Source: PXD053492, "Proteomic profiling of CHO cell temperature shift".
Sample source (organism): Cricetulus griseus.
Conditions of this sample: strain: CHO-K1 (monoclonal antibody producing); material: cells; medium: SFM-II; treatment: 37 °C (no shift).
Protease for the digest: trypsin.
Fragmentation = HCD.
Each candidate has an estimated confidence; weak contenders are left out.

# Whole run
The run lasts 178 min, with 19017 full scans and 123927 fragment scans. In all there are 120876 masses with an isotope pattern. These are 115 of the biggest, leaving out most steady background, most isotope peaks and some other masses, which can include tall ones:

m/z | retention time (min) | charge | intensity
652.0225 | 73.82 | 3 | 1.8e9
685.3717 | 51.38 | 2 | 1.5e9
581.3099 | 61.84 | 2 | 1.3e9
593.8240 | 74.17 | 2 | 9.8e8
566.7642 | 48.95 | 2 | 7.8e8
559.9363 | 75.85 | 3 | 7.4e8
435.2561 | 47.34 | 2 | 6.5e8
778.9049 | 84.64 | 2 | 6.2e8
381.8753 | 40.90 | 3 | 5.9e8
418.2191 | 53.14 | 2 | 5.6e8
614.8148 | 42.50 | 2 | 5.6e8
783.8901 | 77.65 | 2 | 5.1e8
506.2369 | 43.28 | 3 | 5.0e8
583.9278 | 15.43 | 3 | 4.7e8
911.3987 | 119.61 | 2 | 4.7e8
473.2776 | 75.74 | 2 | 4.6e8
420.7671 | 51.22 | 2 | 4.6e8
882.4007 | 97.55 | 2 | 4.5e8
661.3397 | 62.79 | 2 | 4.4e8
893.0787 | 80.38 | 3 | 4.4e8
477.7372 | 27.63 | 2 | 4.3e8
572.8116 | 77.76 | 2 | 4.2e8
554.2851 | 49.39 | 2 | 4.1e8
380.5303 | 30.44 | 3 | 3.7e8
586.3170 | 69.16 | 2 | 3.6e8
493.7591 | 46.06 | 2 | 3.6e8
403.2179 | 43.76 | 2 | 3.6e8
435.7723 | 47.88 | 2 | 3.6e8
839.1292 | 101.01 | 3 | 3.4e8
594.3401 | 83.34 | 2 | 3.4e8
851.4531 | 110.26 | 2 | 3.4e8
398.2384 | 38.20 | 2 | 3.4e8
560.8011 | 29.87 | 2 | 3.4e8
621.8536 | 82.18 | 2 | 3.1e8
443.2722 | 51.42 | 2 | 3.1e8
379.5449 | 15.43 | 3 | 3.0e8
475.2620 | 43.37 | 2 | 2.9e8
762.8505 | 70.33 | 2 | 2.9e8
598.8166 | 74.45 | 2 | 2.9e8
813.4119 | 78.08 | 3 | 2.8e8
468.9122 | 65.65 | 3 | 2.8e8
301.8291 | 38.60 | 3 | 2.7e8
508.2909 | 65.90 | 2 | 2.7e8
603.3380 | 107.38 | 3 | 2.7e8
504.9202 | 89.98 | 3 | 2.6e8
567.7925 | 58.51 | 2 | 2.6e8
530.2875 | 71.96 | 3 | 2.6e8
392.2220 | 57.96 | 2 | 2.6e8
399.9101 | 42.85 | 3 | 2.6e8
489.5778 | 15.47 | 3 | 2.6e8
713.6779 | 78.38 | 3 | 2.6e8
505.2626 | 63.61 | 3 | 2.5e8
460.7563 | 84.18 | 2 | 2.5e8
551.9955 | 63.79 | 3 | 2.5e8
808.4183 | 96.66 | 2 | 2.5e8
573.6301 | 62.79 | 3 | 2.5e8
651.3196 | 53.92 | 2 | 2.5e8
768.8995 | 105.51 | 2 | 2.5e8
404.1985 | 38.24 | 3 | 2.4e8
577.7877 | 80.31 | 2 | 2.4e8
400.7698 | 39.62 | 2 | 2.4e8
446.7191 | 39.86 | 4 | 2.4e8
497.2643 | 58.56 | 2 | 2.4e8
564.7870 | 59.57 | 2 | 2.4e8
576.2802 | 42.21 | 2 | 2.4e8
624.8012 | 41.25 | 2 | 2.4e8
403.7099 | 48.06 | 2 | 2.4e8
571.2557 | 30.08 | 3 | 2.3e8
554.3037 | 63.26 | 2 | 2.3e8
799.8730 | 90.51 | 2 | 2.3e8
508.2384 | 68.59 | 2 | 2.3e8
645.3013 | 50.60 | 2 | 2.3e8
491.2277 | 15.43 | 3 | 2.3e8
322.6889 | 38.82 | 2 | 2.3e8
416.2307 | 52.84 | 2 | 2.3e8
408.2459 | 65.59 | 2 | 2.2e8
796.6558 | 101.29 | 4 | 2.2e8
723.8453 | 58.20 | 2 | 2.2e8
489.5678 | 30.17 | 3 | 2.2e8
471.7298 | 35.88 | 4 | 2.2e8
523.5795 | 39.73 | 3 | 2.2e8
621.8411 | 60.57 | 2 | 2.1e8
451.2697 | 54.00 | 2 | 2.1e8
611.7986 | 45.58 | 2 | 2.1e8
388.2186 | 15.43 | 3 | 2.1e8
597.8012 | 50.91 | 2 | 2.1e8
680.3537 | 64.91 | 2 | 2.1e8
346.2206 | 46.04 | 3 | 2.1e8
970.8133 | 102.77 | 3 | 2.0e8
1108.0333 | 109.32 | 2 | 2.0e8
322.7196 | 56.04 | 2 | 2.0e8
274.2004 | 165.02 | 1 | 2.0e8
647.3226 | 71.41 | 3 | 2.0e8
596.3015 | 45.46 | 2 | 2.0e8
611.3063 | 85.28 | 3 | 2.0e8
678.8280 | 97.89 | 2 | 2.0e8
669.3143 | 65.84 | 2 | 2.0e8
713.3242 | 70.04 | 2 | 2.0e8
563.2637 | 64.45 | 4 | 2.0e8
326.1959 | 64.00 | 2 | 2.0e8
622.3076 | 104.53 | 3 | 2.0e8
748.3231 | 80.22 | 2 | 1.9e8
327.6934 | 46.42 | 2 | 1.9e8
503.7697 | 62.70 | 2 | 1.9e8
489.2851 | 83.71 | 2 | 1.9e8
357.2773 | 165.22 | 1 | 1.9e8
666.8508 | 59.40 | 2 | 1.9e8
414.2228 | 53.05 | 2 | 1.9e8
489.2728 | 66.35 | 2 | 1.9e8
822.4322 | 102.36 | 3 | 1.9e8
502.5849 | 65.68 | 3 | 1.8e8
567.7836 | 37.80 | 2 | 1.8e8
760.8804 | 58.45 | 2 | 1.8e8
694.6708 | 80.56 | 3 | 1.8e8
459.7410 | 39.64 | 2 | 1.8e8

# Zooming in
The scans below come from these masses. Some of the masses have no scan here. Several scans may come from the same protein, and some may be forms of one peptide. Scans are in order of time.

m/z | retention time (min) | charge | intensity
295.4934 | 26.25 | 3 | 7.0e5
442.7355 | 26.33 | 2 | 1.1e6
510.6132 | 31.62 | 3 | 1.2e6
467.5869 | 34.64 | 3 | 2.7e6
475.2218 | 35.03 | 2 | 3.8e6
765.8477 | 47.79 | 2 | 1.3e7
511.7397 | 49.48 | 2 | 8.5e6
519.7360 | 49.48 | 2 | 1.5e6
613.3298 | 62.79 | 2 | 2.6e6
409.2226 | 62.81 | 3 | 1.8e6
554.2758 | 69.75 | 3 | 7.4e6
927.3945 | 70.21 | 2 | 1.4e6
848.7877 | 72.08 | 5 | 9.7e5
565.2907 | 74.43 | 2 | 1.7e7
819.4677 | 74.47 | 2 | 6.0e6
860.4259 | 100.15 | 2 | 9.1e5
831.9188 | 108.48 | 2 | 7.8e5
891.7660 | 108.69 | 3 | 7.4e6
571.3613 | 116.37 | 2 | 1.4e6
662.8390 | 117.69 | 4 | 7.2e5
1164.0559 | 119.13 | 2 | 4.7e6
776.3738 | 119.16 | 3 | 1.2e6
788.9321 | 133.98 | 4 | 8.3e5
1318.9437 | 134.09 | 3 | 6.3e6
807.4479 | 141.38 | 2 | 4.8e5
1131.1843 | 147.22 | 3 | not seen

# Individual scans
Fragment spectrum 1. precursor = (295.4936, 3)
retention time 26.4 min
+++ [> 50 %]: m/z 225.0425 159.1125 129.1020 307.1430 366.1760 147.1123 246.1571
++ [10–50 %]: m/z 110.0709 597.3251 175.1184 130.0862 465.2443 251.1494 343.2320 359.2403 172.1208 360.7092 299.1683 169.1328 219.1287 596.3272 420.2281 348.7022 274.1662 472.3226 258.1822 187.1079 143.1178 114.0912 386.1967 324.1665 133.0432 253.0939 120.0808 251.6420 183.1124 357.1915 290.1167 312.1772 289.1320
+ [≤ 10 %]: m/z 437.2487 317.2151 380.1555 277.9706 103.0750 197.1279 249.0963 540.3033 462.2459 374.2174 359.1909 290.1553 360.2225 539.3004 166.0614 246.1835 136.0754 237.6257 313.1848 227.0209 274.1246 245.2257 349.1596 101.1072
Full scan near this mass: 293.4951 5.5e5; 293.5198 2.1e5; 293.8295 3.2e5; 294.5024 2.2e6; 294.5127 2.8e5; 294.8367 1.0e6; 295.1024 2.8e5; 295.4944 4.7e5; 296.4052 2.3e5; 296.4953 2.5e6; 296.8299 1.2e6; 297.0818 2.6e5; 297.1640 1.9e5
What it could be: {"IHDVLC(cam)K": "99%"}
From: Leucine-rich PPR motif-containing protein, mitochondrial (Lrpprc, G3GV47)
Peak identities:
  147.1123 y1
  307.1430 y2
  420.2281 y3
  386.1967 y6++
  251.1494 b2
  366.1760 b3
  465.2443 b4
  129.1020 y1-H2O
  130.0862 y1-NH3
  289.1320 y2-H2O
  290.1167 y2-NH3
  437.2487 a4
  101.1072 imm K
  110.0709 imm H
  133.0432 imm C(cam)

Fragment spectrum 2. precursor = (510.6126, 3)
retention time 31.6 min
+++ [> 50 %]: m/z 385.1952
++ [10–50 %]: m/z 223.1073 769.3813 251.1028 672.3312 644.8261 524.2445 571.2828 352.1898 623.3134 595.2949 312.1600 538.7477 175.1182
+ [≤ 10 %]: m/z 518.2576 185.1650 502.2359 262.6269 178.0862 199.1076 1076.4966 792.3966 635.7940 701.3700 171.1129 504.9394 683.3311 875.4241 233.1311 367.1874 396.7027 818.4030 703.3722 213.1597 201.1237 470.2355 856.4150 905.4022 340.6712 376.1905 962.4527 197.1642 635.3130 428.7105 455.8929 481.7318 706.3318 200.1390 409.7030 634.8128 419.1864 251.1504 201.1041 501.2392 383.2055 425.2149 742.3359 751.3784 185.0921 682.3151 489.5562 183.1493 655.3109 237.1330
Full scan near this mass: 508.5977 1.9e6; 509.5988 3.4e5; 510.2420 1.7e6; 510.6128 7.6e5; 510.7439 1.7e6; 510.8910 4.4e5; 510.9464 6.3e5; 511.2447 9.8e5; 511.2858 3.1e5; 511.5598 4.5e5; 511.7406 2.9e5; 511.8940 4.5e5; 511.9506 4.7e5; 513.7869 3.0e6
What it could be: {"KLVINSGN(deam)GKVEDR": "99%"}
From: CD44 antigen (CD44, P20944)
Peak identities:
  175.1182 y1
  419.1864 y3
  518.2576 y4
  703.3722 y6
  352.1898 y6++
  818.4030 y7
  409.7030 y7++
  875.4241 y8
  962.4527 y9
  481.7318 y9++
  1076.4966 y10
  538.7477 y10++
  595.2949 y11++
  644.8261 y12++
  701.3700 y13++
  504.9394 precursor-NH3+++

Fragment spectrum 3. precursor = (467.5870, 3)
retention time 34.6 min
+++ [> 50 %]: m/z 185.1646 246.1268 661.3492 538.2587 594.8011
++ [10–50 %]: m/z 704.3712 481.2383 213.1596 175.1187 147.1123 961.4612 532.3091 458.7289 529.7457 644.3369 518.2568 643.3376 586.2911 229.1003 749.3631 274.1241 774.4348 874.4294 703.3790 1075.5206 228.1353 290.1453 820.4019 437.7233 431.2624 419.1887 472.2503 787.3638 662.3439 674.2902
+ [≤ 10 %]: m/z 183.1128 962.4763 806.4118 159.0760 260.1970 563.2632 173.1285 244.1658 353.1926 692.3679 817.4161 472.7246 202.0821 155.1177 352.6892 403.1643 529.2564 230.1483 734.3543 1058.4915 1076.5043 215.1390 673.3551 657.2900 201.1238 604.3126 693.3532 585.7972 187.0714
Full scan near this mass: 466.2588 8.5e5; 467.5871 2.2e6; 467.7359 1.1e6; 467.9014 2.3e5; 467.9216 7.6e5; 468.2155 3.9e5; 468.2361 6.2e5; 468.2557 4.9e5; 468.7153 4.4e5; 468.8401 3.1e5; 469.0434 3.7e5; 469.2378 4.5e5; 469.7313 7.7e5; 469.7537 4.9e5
Relative to scan 2, the neutral mass is about 129.08 Da lighter. The peaks in common include that scan's y1, y3, y4 and y6.
What it could be: {"LVINSGNGKVEDR": "99%"}
From: CD44 antigen (CD44, P20944)
Peak identities:
  175.1187 y1
  290.1453 y2
  419.1887 y3
  518.2568 y4
  703.3790 y6
  817.4161 y7
  874.4294 y8
  437.7233 y8++
  961.4612 y9
  481.2383 y9++
  1075.5206 y10
  538.2587 y10++
  594.8011 y11++
  644.3369 y12++
  213.1596 b2
  472.7246 y9-NH3++
  1058.4915 y10-NH3
  529.2564 y10-H2O++
  529.7457 y10-NH3++
  585.7972 y11-H2O++
  586.2911 y11-NH3++
  185.1646 a2
  202.0821 internal NS
  228.1353 internal IN
Likely co-fragmented peptide: C(cam)LETGNLK [z=2] - y1 147.1123, y2 260.1970, b2 274.1241, b3 403.1643, y4 431.2624, y5 532.3091, y6 661.3492, y7 774.4348

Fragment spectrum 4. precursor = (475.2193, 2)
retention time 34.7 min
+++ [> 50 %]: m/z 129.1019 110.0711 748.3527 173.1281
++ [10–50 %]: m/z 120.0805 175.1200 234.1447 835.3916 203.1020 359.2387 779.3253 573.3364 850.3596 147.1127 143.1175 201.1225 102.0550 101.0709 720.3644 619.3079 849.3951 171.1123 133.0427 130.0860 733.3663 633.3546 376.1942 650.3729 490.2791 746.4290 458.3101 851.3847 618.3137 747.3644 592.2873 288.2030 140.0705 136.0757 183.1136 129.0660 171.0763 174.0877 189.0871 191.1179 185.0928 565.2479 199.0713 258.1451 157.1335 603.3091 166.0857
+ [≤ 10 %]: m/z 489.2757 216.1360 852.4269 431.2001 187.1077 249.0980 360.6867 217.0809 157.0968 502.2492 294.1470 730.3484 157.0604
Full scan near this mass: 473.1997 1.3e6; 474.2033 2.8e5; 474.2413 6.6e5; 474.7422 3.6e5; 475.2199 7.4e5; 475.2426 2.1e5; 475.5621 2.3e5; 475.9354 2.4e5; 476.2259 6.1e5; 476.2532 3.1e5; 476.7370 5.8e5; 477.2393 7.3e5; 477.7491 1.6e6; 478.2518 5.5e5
What it could be: {"ESC(cam)DVALR": "90%"}
From: F-actin-capping protein subunit alpha (Capza1, A0A8C2LCE2)
Peak identities:
  175.1200 y1
  288.2030 y2
  359.2387 y3
  458.3101 y4
  573.3364 y5
  733.3663 y6
  217.0809 b2
  199.0713 b2-H2O
  102.0550 a1
  189.0871 a2
  133.0427 imm C(cam)

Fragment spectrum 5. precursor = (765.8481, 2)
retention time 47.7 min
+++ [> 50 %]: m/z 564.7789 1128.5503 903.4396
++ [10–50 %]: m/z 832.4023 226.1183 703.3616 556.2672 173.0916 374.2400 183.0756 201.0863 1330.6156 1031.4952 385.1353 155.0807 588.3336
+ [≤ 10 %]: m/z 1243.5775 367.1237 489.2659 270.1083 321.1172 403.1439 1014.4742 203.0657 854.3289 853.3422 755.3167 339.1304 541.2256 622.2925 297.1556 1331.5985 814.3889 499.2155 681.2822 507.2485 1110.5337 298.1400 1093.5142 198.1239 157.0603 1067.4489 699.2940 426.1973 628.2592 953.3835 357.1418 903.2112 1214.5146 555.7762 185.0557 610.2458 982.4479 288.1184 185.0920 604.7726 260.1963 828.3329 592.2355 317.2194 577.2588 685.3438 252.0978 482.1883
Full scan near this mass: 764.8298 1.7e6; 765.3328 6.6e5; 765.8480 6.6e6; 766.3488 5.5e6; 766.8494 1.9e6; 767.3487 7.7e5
What it could be: {"EASDPQAEDVDGGLK": "99%"}
From: F-actin-capping protein subunit alpha (Capza1, A0A8C2LCE2)
Peak identities:
  260.1963 y2
  317.2194 y3
  374.2400 y4
  489.2659 y5
  588.3336 y6
  703.3616 y7
  832.4023 y8
  903.4396 y9
  1031.4952 y10
  1128.5503 y11
  564.7789 y11++
  1243.5775 y12
  622.2925 y12++
  1330.6156 y13
  201.0863 b2
  288.1184 b3
  403.1439 b4
  628.2592 b6
  699.2940 b7
  828.3329 b8
  685.3438 y7-H2O
  814.3889 y8-H2O
  1014.4742 y10-NH3
  507.2485 y10-H2O++
  1110.5337 y11-H2O
  555.7762 y11-H2O++
  556.2672 y11-NH3++
  183.0756 b2-H2O
  270.1083 b3-H2O
  385.1353 b4-H2O
  482.1883 b5-H2O
  610.2458 b6-H2O
  681.2822 b7-H2O
  173.0916 a2
  185.0557 internal SD-H2O
  198.1239 internal PQ-CO
  203.0657 internal SD
  226.1183 internal PQ
  297.1556 internal PQA
  426.1973 internal PQAE
  541.2256 internal PQAED

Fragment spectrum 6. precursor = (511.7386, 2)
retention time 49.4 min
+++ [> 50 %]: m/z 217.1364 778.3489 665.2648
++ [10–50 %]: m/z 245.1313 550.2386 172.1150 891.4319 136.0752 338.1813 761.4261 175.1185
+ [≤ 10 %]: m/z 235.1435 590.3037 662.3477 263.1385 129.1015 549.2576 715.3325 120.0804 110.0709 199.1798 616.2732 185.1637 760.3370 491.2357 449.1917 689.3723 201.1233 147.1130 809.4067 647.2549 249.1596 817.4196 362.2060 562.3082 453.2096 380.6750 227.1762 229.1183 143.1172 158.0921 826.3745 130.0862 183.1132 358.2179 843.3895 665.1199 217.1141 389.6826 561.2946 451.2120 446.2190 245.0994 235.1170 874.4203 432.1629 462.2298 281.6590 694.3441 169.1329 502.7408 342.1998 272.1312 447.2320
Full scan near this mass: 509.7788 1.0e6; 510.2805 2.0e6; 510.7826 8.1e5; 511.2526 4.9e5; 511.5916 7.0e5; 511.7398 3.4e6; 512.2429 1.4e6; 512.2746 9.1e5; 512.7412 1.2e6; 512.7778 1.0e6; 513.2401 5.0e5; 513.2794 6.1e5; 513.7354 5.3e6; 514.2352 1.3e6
What it could be: {"MLLDTC(cam)NR": "99%"}
From: Leucine-rich PPR motif-containing protein, mitochondrial (Lrpprc, G3GV47)
Peak identities:
  175.1185 y1
  449.1917 y3
  550.2386 y4
  665.2648 y5
  778.3489 y6
  389.6826 y6++
  891.4319 y7
  446.2190 y7++
  245.1313 b2
  358.2179 b3
  158.0921 y1-NH3
  272.1312 y2-NH3
  432.1629 y3-NH3
  647.2549 y5-H2O
  760.3370 y6-H2O
  380.6750 y6-H2O++
  217.1364 a2
  199.1798 internal LL-CO
  201.1233 internal LD-CO
  227.1762 internal LL
  229.1183 internal LD
  342.1998 internal LLD
Likely co-fragmented peptide: VPHNAAVQVYDYR [z=3] - y2 338.1813, y3 453.2096, b6 590.3037, y4 616.2732, b7 689.3723

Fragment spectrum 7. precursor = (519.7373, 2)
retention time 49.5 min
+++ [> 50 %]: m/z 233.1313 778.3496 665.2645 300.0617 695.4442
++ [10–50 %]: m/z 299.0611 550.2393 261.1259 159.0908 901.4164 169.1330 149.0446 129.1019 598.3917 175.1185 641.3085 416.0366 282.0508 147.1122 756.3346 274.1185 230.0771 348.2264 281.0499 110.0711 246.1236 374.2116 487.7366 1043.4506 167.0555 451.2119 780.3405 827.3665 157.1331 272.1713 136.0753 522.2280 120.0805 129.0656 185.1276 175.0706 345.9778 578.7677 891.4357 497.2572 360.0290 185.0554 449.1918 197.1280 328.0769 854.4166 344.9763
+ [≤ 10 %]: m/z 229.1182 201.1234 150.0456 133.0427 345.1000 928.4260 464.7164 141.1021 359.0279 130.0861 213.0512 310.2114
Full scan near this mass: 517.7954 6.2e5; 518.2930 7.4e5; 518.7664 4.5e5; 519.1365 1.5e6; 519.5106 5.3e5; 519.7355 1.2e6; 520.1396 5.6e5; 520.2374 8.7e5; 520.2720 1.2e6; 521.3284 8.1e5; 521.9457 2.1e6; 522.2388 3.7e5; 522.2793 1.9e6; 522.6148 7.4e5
Against scan 6, the neutral mass is about 16.00 Da heavier. Shared peaks include scan 6's y1, y3, y4, y5, y6 and y7. Shifted by that mass: scan 6's b2 to 261.1259, b3 to 374.2116.
What it could be: {"M(ox)LLDTC(cam)NR": "99%"}
From: Leucine-rich PPR motif-containing protein, mitochondrial (Lrpprc, G3GV47)
Peak identities:
  175.1185 y1
  449.1918 y3
  550.2393 y4
  665.2645 y5
  778.3496 y6
  891.4357 y7
  261.1259 b2
  374.2116 b3
  197.1280 b2-CH4SO
  310.2114 b3-CH4SO
  233.1313 a2
  487.7366 precursor-CH4SO++
  133.0427 imm C(cam)
Likely co-fragmented peptide: GASWIDTADGSANHR [z=3] - b2 129.0656, y4 497.2572, y6 641.3085, y7 756.3346, y9 928.4260, y10 1043.4506

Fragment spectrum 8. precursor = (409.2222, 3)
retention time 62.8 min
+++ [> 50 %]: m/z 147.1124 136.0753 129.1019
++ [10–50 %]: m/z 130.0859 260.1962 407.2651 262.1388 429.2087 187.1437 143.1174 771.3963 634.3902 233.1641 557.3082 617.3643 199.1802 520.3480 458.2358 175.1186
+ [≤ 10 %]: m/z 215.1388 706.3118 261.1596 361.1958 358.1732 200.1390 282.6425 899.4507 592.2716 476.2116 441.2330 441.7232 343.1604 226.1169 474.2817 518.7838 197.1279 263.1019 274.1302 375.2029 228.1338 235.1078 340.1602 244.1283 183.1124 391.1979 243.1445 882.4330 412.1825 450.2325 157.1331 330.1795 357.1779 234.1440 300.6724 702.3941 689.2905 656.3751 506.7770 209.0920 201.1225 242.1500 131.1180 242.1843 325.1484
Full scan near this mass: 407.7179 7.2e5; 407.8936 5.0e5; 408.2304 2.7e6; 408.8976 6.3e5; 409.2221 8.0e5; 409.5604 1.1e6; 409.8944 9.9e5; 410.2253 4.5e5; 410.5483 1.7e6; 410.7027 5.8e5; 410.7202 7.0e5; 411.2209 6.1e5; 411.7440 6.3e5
What it could be: {"NKDAYNIFLK": "99%"}
From: Leucine-rich PPR motif-containing protein, mitochondrial (Lrpprc, G3GV47)
Peak identities:
  147.1124 y1
  260.1962 y2
  407.2651 y3
  520.3480 y4
  634.3902 y5
  243.1445 b2
  358.1732 b3
  429.2087 b4
  592.2716 b5
  706.3118 b6
  129.1019 y1-H2O
  130.0859 y1-NH3
  242.1843 y2-H2O
  617.3643 y5-NH3
  226.1169 b2-NH3
  340.1602 b3-H2O
  412.1825 b4-NH3
  689.2905 b6-NH3
  330.1795 a3
  200.1390 internal NI-CO
  228.1338 internal NI
  233.1641 internal IF-CO
  235.1078 internal AY
  244.1283 internal KD
  261.1596 internal IF
  375.2029 internal NIF
  391.1979 internal YNI
  136.0753 imm Y
Likely co-fragmented peptide: ITLQDVVSHSK [z=3] - b2 215.1388, y2 234.1440, y4 458.2358, y6 656.3751, y7 771.3963, y8 899.4507

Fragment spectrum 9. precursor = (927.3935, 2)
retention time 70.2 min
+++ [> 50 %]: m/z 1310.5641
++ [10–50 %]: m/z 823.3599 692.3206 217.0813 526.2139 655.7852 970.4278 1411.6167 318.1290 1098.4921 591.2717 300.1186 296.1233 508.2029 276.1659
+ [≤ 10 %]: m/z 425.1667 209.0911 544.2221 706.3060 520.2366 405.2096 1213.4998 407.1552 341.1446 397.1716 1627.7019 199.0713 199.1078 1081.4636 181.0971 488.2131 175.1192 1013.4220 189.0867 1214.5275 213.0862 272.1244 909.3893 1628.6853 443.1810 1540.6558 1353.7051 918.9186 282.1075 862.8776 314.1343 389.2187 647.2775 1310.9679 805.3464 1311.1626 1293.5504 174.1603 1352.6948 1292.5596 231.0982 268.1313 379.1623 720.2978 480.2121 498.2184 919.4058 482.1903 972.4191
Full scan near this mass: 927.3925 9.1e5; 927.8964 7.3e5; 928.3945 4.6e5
What it could be: {"EPSETPDQFMTADETR": "99%"}
From: CD44 antigen (CD44, P20944)
Peak identities:
  175.1192 y1
  276.1659 y2
  405.2096 y3
  520.2366 y4
  591.2717 y5
  692.3206 y6
  823.3599 y7
  970.4278 y8
  1098.4921 y9
  1213.4998 y10
  1310.5641 y11
  655.7852 y11++
  1411.6167 y12
  706.3060 y12++
  1540.6558 y13
  1627.7019 y14
  862.8776 y15++
  314.1343 b3
  443.1810 b4
  544.2221 b5
  805.3464 y7-H2O
  1081.4636 y9-NH3
  1292.5596 y11-H2O
  1293.5504 y11-NH3
  647.2775 y11-NH3++
  209.0911 b2-H2O
  296.1233 b3-H2O
  425.1667 b4-H2O
  526.2139 b5-H2O
  1013.4220 b9-H2O
  199.1078 a2
  189.0867 internal SE-CO
  199.0713 internal SE-H2O
  213.0862 internal PD
  217.0813 internal SE
  231.0982 internal ET
  300.1186 internal SET-H2O
  318.1290 internal SET
  341.1446 internal PDQ
  488.2131 internal PDQF
  720.2978 internal PDQFMT

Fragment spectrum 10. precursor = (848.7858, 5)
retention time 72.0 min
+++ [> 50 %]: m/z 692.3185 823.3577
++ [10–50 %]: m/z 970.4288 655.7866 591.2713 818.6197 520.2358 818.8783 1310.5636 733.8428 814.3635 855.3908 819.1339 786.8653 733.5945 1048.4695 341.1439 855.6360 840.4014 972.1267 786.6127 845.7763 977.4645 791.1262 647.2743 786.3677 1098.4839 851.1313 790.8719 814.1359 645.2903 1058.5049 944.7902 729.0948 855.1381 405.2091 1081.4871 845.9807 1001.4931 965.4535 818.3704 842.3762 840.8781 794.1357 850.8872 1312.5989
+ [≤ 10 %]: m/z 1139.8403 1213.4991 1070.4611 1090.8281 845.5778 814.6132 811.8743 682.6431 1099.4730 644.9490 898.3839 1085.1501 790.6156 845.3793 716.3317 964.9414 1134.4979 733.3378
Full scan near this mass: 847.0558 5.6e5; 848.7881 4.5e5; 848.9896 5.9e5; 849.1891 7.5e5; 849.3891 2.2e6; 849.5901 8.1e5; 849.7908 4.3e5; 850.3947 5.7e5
What it could be: {"KPS(ph)ELNGEASKSQEMVHLVNKEPSETPDQFMTADETR": "35%", "KPSELNGEAS(ph)KSQEMVHLVNKEPSETPDQFMTADETR": "20%", "KPSELNGEASKS(ph)QEMVHLVNKEPSETPDQFMTADETR": "10%", "KPSELNGEASKSQEMVHLVNKEPS(ph)ETPDQFMTADETR": "5%"}
The site of the modification is ambiguous.
From: CD44 antigen (CD44, P20944), if the peptide is right
Peak identities for the leading candidate:
  405.2091 y3
  520.2358 y4
  591.2713 y5
  692.3185 y6
  823.3577 y7
  970.4288 y8
  1098.4839 y9
  1213.4991 y10
  1310.5636 y11
  655.7866 y11++
  814.3635 y14++
  1048.4695 y18++
  898.3839 b16++
  644.9490 b17+++
  682.6431 b18+++
  977.4645 b26+++
  1090.8281 b29+++
  1139.8403 b30+++
  647.2743 y11-NH3++
  845.3793 precursor-NH3^5
  341.1439 internal PDQ
  845.5778 precursor-NH3^5 iso1
  845.7763 precursor-NH3^5 iso2
  845.9807 precursor-NH3^5 iso3

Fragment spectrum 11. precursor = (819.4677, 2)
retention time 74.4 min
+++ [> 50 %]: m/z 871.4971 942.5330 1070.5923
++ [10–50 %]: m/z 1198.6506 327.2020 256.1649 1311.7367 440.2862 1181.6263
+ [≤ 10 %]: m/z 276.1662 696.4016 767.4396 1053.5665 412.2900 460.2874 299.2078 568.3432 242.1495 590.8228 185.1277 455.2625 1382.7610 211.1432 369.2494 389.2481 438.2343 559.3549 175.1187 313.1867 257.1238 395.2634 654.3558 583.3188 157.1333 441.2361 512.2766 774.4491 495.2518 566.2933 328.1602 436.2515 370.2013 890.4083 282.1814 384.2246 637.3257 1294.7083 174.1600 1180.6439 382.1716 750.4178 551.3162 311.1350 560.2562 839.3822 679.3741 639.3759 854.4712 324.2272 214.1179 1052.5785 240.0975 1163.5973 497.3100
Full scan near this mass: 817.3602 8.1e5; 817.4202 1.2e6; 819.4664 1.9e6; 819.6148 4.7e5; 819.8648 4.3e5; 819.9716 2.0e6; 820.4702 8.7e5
What it could be: {"AALALQQAPSQVAITR": "99%"}
From: Leucine-rich PPR motif-containing protein, mitochondrial (Lrpprc, G3GV47)
Peak identities:
  175.1187 y1
  276.1662 y2
  389.2481 y3
  460.2874 y4
  559.3549 y5
  774.4491 y7
  871.4971 y8
  436.2515 y8++
  942.5330 y9
  1070.5923 y10
  1198.6506 y11
  1311.7367 y12
  1382.7610 y13
  256.1649 b3
  327.2020 b4
  440.2862 b5
  568.3432 b6
  696.4016 b7
  767.4396 b8
  854.4712 y8-NH3
  1052.5785 y10-H2O
  1053.5665 y10-NH3
  1180.6439 y11-H2O
  1181.6263 y11-NH3
  590.8228 y11-H2O++
  1294.7083 y12-NH3
  551.3162 b6-NH3
  679.3741 b7-NH3
  750.4178 b8-NH3
  299.2078 a4
  412.2900 a5
  157.1333 internal AL-CO
  185.1277 internal AL
  242.1495 internal LQ
  257.1238 internal QQ
  313.1867 internal ALQ
  328.1602 internal QQA
  369.2494 internal ALAL

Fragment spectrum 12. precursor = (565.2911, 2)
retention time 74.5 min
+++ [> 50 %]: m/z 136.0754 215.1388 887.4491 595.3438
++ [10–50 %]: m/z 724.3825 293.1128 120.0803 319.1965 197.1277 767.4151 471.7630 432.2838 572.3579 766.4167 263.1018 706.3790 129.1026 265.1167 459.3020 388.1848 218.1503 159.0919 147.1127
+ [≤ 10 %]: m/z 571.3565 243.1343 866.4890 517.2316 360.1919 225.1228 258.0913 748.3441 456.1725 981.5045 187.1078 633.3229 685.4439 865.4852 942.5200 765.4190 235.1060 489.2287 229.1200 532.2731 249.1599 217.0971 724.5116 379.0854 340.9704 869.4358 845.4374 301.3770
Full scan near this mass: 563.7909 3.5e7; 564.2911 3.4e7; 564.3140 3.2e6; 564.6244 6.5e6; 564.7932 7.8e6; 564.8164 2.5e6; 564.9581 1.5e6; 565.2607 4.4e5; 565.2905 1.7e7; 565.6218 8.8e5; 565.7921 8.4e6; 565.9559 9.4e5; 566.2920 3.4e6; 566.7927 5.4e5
What it could be: {"ELYEYLTAK": "99%"}
From: Leucine-rich PPR motif-containing protein, mitochondrial (Lrpprc, G3GV47)
Peak identities:
  147.1127 y1
  218.1503 y2
  319.1965 y3
  432.2838 y4
  595.3438 y5
  724.3825 y6
  887.4491 y7
  243.1343 b2
  129.1026 y1-H2O
  706.3790 y6-H2O
  869.4358 y7-H2O
  225.1228 b2-H2O
  388.1848 b3-H2O
  517.2316 b4-H2O
  215.1388 a2
  265.1167 internal YE-CO
  293.1128 internal YE
  456.1725 internal YEY
  136.0754 imm Y
Likely co-fragmented peptide: GPIKFNVWDTAGQEK [z=3] - y5 532.2731, y6 633.3229, y7 748.3441, b8 942.5200

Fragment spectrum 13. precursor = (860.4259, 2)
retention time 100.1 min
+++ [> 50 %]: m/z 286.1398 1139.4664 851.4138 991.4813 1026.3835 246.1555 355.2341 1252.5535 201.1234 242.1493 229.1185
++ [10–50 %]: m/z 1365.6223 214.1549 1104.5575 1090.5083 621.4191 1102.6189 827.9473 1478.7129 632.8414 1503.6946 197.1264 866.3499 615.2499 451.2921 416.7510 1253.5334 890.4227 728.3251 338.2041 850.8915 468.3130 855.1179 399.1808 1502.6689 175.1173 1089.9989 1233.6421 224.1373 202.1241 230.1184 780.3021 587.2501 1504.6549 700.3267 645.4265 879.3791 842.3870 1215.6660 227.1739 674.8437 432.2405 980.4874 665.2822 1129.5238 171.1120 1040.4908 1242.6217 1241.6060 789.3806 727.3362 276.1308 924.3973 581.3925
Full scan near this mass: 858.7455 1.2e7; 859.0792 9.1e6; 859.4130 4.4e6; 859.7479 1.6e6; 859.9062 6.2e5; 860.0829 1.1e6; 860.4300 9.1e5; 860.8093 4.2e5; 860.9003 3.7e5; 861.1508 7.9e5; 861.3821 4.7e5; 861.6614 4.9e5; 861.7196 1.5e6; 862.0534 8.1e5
What it could be: {"QLILLLC(cam)SEENMEK": "90%"}
From: Leucine-rich PPR motif-containing protein, mitochondrial (Lrpprc, G3GV47)
Peak identities:
  866.3499 y7
  1026.3835 y8
  1139.4664 y9
  1252.5535 y10
  1365.6223 y11
  1478.7129 y12
  242.1493 b2
  355.2341 b3
  468.3130 b4
  581.3925 b5
  224.1373 b2-H2O
  338.2041 b3-NH3
  451.2921 b4-NH3
  214.1549 a2
  851.4138 precursor-H2O++

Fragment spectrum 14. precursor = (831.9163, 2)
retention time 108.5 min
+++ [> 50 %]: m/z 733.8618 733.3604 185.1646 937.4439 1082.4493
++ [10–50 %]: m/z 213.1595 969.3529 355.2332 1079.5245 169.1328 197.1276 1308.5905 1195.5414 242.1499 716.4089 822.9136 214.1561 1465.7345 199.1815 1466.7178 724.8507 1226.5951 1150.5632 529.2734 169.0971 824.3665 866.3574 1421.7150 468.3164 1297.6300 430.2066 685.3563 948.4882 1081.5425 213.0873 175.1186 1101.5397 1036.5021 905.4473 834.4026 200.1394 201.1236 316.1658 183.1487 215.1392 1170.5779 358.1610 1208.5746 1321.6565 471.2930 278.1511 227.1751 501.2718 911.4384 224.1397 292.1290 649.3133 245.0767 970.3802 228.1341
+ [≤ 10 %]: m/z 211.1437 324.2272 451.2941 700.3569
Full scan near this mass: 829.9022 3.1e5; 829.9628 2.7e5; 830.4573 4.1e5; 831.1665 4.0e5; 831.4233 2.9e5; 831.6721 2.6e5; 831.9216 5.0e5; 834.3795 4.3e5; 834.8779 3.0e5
Compared with scan 13, the neutral mass is about 57.02 Da lighter. Recurring here: scan 13's b2, b3, b4 and y7. Moved by the same mass: that scan's y8 to 969.3529, y9 to 1082.4493, y10 to 1195.5414, y12 to 1421.7150.
What it could be: {"QLILLLCSEENMEK": "70%"}
From: Leucine-rich PPR motif-containing protein, mitochondrial (Lrpprc, G3GV47), if the peptide is right
Peak identities:
  866.3574 y7
  969.3529 y8
  1082.4493 y9
  1195.5414 y10
  1421.7150 y12
  242.1499 b2
  355.2332 b3
  468.3164 b4
  224.1397 b2-H2O
  451.2941 b4-NH3
  214.1561 a2
  822.9136 precursor-H2O++

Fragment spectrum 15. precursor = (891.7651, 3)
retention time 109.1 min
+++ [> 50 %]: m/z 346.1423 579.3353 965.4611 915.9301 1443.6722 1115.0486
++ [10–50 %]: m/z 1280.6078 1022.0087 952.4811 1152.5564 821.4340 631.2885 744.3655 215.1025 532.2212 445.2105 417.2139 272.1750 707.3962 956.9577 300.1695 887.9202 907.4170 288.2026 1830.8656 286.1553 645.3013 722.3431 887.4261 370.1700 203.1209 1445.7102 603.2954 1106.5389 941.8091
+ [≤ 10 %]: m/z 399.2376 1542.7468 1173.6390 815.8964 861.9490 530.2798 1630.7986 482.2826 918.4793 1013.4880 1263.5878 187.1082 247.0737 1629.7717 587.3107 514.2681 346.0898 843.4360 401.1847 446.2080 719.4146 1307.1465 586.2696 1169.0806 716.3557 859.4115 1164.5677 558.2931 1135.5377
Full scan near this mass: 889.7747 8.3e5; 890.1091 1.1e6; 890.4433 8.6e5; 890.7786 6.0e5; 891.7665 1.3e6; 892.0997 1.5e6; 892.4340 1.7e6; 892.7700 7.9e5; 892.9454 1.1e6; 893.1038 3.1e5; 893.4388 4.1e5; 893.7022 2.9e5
What it could be: unidentified

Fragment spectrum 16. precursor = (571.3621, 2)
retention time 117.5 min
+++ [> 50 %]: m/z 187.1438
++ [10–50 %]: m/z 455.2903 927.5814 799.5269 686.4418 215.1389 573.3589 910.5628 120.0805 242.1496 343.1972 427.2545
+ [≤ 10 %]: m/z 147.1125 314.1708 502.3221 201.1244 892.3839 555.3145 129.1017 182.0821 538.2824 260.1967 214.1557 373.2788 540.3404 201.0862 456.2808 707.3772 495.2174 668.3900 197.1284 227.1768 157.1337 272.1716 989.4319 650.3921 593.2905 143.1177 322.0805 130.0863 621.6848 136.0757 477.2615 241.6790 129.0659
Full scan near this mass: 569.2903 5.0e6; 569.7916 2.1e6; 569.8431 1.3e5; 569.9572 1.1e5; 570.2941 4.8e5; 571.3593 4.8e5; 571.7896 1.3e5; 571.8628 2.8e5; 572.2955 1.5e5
What it could be: {"TLQLLAEILK": "99%"}
From: Leucine-rich PPR motif-containing protein, mitochondrial (Lrpprc, G3GV47)
Peak identities:
  147.1125 y1
  260.1967 y2
  373.2788 y3
  502.3221 y4
  573.3589 y5
  686.4418 y6
  799.5269 y7
  927.5814 y8
  215.1389 b2
  343.1972 b3
  456.2808 b4
  129.1017 y1-H2O
  130.0863 y1-NH3
  910.5628 y8-NH3
  455.2903 y8-H2O++
  197.1284 b2-H2O
  187.1438 a2
  201.0862 internal AE
  214.1557 internal LQ-CO
  227.1768 internal LL
  242.1496 internal LQ
  314.1708 internal LAE
  427.2545 internal LLAE

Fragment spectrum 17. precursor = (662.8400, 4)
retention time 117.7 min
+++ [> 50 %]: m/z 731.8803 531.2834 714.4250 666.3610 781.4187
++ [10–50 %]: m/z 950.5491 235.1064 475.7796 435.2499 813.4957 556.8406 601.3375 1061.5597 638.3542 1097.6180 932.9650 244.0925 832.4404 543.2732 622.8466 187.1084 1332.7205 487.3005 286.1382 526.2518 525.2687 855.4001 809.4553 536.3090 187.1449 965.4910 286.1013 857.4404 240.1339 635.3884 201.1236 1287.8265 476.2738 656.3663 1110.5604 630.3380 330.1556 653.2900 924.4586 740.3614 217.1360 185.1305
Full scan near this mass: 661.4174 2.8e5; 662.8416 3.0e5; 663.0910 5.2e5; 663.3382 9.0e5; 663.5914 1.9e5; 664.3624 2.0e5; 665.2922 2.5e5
What it could be: {"EKDVAIQDSTVMSFFHVLNGAALR": "99%"}
From: Leucine-rich PPR motif-containing protein, mitochondrial (Lrpprc, G3GV47)
Peak identities:
  487.3005 y5
  601.3375 y6
  714.4250 y7
  813.4957 y8
  950.5491 y9
  475.7796 y9++
  1097.6180 y10
  622.8466 y11++
  666.3610 y12++
  731.8803 y13++
  781.4187 y14++
  932.9650 y17++
  543.2732 b5
  656.3663 b6
  740.3614 b20+++
  924.4586 y17-NH3++
  240.1339 b2-H2O
  525.2687 b5-H2O
  526.2518 b5-NH3
  638.3542 b6-H2O
  201.1236 internal TV
  235.1064 internal SF
  244.0925 internal QD
  286.1382 internal DVA

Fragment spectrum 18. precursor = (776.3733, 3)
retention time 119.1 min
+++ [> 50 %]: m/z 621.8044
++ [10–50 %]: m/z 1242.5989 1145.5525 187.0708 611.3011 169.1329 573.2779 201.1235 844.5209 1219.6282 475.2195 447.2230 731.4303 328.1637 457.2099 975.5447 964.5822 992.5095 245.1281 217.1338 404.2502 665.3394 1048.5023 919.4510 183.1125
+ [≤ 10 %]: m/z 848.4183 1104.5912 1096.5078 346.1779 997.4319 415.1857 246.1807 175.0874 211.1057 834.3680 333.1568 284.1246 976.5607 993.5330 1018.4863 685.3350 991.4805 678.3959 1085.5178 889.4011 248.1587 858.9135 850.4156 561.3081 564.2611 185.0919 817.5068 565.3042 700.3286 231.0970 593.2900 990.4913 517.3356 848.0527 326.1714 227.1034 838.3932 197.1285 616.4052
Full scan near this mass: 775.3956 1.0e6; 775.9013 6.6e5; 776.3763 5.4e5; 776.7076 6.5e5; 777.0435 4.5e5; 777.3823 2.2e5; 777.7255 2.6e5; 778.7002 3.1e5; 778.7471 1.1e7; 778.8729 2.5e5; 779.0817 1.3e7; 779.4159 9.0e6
What it could be: {"EVGEPVPFTEPPESFEFYVK": "90%"}
From: Leucine-rich PPR motif-containing protein, mitochondrial (Lrpprc, G3GV47)
Peak identities:
  246.1807 y2
  919.4510 y7
  1048.5023 y8
  1145.5525 y9
  573.2779 y9++
  1242.5989 y10
  621.8044 y10++
  858.9135 y14++
  415.1857 b4
  611.3011 b6
  1085.5178 b10
  211.1057 b2-H2O
  593.2900 b6-H2O
  201.1235 a2
  284.1246 internal GEP
  326.1714 internal EPV
  328.1637 internal PFT-H2O
  346.1779 internal PFT
  475.2195 internal PFTE

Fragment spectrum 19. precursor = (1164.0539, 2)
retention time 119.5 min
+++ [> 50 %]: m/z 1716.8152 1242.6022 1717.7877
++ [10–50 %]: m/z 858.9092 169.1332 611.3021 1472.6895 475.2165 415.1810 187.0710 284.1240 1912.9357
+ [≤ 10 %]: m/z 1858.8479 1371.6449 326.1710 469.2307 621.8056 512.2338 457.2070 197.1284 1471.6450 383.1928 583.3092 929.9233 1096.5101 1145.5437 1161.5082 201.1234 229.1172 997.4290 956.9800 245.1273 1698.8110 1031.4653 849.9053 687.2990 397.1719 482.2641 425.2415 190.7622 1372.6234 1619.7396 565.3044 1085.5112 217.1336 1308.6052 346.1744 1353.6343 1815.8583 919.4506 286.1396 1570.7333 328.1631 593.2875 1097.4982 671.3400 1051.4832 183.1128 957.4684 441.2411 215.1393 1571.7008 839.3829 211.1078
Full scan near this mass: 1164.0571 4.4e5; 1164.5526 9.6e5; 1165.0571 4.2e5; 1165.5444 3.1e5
The same neutral mass as scan 18, at another charge and at about the same time. The peaks in common include scan 18's b4, b6, b10, y7, y9, y10, y10++ and y14++.
What it could be: {"EVGEPVPFTEPPESFEFYVK": "99%"}
From: Leucine-rich PPR motif-containing protein, mitochondrial (Lrpprc, G3GV47)
Peak identities:
  919.4506 y7
  1145.5437 y9
  1242.6022 y10
  621.8056 y10++
  1371.6449 y11
  1472.6895 y12
  1619.7396 y13
  1716.8152 y14
  858.9092 y14++
  1815.8583 y15
  1912.9357 y16
  956.9800 y16++
  229.1172 b2
  286.1396 b3
  415.1810 b4
  512.2338 b5
  611.3021 b6
  1085.5112 b10
  1031.4653 y8-NH3
  1353.6343 y11-H2O
  1698.8110 y14-H2O
  849.9053 y14-H2O++
  211.1078 b2-H2O
  397.1719 b4-H2O
  593.2875 b6-H2O
  201.1234 a2
  583.3092 a6
  169.1332 internal PV-CO
  187.0710 internal GE
  197.1284 internal PV
  217.1336 internal PF-CO
  245.1273 internal PF
  284.1240 internal GEP
  326.1710 internal EPV
  328.1631 internal PFT-H2O
  346.1744 internal PFT
  383.1928 internal VGEP
  475.2165 internal PFTE
  671.3400 internal PVPFTE
  687.2990 internal PPESFE

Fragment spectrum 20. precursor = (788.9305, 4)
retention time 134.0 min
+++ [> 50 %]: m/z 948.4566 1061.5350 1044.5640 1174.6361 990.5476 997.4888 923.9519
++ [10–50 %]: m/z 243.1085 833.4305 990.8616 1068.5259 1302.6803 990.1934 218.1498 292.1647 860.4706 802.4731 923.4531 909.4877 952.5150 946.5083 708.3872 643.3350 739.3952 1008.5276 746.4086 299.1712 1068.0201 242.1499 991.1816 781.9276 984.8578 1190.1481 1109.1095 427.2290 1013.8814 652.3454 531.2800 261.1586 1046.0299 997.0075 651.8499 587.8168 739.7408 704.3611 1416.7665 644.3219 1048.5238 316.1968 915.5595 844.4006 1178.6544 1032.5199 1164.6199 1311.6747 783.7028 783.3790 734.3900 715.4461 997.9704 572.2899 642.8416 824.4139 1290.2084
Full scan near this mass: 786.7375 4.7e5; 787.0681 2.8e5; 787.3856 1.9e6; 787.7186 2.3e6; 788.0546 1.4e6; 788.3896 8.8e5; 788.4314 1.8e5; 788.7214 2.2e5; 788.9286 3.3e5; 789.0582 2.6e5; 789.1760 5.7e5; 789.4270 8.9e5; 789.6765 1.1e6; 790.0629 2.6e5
What it could be: {"LANQFSIYKPVTDLFLQLLDSGKVDEAK": "90%"}
From: Leucine-rich PPR motif-containing protein, mitochondrial (Lrpprc, G3GV47)
Peak identities:
  218.1498 y2
  746.4086 y7
  833.4305 y8
  948.4566 y9
  1061.5350 y10
  531.2800 y10++
  1174.6361 y11
  587.8168 y11++
  1302.6803 y12
  651.8499 y12++
  708.3872 y13++
  781.9276 y14++
  946.5083 y17++
  1044.5640 y19++
  1190.1481 y21++
  1290.2084 y23++
  860.4706 y23+++
  909.4877 y24+++
  990.1934 y26+++
  1013.8814 y27+++
  299.1712 b3
  427.2290 b4
  739.3952 b13++
  642.8416 y12-H2O++
  643.3350 y12-NH3++
  242.1499 internal LQ
  243.1085 internal NQ
  261.1586 internal LF
  292.1647 internal YK
  652.3454 y12++ iso1

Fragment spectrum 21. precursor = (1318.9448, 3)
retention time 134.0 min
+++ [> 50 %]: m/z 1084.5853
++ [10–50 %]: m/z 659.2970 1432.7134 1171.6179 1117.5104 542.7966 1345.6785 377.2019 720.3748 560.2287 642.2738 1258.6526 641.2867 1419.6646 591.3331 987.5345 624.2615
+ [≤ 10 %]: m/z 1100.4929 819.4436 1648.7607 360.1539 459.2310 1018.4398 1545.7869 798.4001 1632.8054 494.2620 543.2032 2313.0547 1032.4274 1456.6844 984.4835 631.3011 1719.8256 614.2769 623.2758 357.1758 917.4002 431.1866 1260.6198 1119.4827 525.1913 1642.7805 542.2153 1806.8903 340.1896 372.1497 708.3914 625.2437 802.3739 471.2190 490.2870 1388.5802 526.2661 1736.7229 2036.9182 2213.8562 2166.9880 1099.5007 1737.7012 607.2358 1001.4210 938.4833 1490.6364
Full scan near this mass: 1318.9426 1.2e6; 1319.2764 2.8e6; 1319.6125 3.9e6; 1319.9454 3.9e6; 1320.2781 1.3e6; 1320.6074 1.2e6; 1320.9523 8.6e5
What it could be: {"TSNQEVPFDVPELWFEDDSSSLSSSSPPAVETITEK": "99%"}
From: Leucine-rich PPR motif-containing protein, mitochondrial (Lrpprc, G3GV47)
Peak identities:
  377.2019 y3
  490.2870 y4
  591.3331 y5
  720.3748 y6
  819.4436 y7
  987.5345 y9
  1084.5853 y10
  542.7966 y10++
  1171.6179 y11
  1258.6526 y12
  1345.6785 y13
  1432.7134 y14
  1545.7869 y15
  1806.8903 y18
  2313.0547 y22
  1419.6646 y26++
  1648.7607 y30++
  431.1866 b4
  560.2287 b5
  659.2970 b6
  1018.4398 b9
  1117.5104 b10
  1456.6844 b13
  1642.7805 b14
  542.2153 b5-H2O
  543.2032 b5-NH3
  641.2867 b6-H2O
  642.2738 b6-NH3
  1001.4210 b9-NH3
  1099.5007 b10-H2O
  1100.4929 b10-NH3
  631.3011 a6
  357.1758 internal QEV
  360.1539 internal PFD
  372.1497 internal NQE
  471.2190 internal NQEV
  494.2620 internal PPAVE
  526.2661 internal PELW
  802.3739 internal PELWFE

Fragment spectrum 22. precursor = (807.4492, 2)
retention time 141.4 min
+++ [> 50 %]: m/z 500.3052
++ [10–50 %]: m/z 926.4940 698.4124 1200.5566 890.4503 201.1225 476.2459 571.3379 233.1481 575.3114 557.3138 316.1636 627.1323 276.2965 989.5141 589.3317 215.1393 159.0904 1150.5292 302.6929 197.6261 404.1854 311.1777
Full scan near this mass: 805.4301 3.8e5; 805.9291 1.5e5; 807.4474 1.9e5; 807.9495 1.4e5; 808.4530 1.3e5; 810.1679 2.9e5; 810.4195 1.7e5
What it could be: {"GISAFLVPMPTPGLTL": "90%"}
From: Short-chain specific acyl-CoA dehydrogenase, mitochondrial (Acads, G3HI59)
Peak identities:
  233.1481 y2
  500.3052 y5
  698.4124 y7
  926.4940 y9
  476.2459 b5
  589.3317 b6
  215.1393 y2-H2O
  201.1225 internal IS

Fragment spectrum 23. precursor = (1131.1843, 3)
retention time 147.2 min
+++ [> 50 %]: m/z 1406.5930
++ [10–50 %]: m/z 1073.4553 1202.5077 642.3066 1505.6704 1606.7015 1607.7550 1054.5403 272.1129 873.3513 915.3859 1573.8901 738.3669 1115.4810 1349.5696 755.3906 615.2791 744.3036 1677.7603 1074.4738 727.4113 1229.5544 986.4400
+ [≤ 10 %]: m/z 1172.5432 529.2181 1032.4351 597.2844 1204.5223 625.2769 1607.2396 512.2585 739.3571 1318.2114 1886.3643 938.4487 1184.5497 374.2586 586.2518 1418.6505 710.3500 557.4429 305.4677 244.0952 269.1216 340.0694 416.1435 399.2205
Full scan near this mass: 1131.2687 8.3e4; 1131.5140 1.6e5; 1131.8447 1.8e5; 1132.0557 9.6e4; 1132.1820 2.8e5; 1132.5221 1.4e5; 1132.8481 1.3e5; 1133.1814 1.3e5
What it could be: unidentified

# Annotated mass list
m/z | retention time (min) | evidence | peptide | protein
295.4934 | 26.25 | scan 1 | IHDVLC(cam)K | Lrpprc
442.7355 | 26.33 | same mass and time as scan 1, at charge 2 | IHDVLC(cam)K | Lrpprc
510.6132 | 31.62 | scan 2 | KLVINSGN(deam)GKVEDR | CD44
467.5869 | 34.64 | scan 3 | LVINSGNGKVEDR | CD44
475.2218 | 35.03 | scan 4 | ESC(cam)DVALR | Capza1
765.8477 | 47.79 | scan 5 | EASDPQAEDVDGGLK | Capza1
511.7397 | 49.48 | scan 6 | MLLDTC(cam)NR | Lrpprc
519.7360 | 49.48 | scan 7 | M(ox)LLDTC(cam)NR | Lrpprc
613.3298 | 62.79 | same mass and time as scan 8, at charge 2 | NKDAYNIFLK | Lrpprc
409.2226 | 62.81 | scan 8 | NKDAYNIFLK | Lrpprc
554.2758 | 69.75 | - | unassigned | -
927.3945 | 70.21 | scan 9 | EPSETPDQFMTADETR | CD44
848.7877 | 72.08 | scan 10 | KPS(ph)ELNGEASKSQEMVHLVNKEPSETPDQFMTADETR (only a guess) | CD44, if the peptide is right
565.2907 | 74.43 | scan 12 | ELYEYLTAK | Lrpprc
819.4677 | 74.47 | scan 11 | AALALQQAPSQVAITR | Lrpprc
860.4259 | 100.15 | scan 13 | QLILLLC(cam)SEENMEK | Lrpprc
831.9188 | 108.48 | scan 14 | QLILLLCSEENMEK (uncertain) | Lrpprc, if the peptide is right
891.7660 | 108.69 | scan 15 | unassigned | -
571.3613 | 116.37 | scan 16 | TLQLLAEILK | Lrpprc
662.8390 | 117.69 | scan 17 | EKDVAIQDSTVMSFFHVLNGAALR | Lrpprc
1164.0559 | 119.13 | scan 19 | EVGEPVPFTEPPESFEFYVK | Lrpprc
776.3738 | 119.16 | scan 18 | EVGEPVPFTEPPESFEFYVK | Lrpprc
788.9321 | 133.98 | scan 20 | LANQFSIYKPVTDLFLQLLDSGKVDEAK | Lrpprc
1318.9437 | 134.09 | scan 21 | TSNQEVPFDVPELWFEDDSSSLSSSSPPAVETITEK | Lrpprc
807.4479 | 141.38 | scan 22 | GISAFLVPMPTPGLTL | Acads
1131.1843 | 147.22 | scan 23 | unassigned | -

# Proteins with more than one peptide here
- Scans 1, 6, 7, 8, 11, 12, 13, 16, 17, 18, 19, 20 and 21: 11 peptides of Leucine-rich PPR motif-containing protein, mitochondrial (Lrpprc, G3GV47). These scans cover residues 683-696, 775-798, 857-863, 991-1044, 1047-1056, 1128-1143, 1242-1269, 1337-1345 and 1363-1382 of its 1392 residues. Scan 14 may belong here too.
- Scans 2, 3 and 9: 3 peptides of CD44 antigen (CD44, P20944). These scans cover residues 301-314 and 336-351 of its 362 residues. Scan 10 may belong here too.
- Scans 4 and 5: 2 peptides of F-actin-capping protein subunit alpha (Capza1, A0A8C2LCE2). These scans cover residues 104-118 and 122-129 of its 286 residues.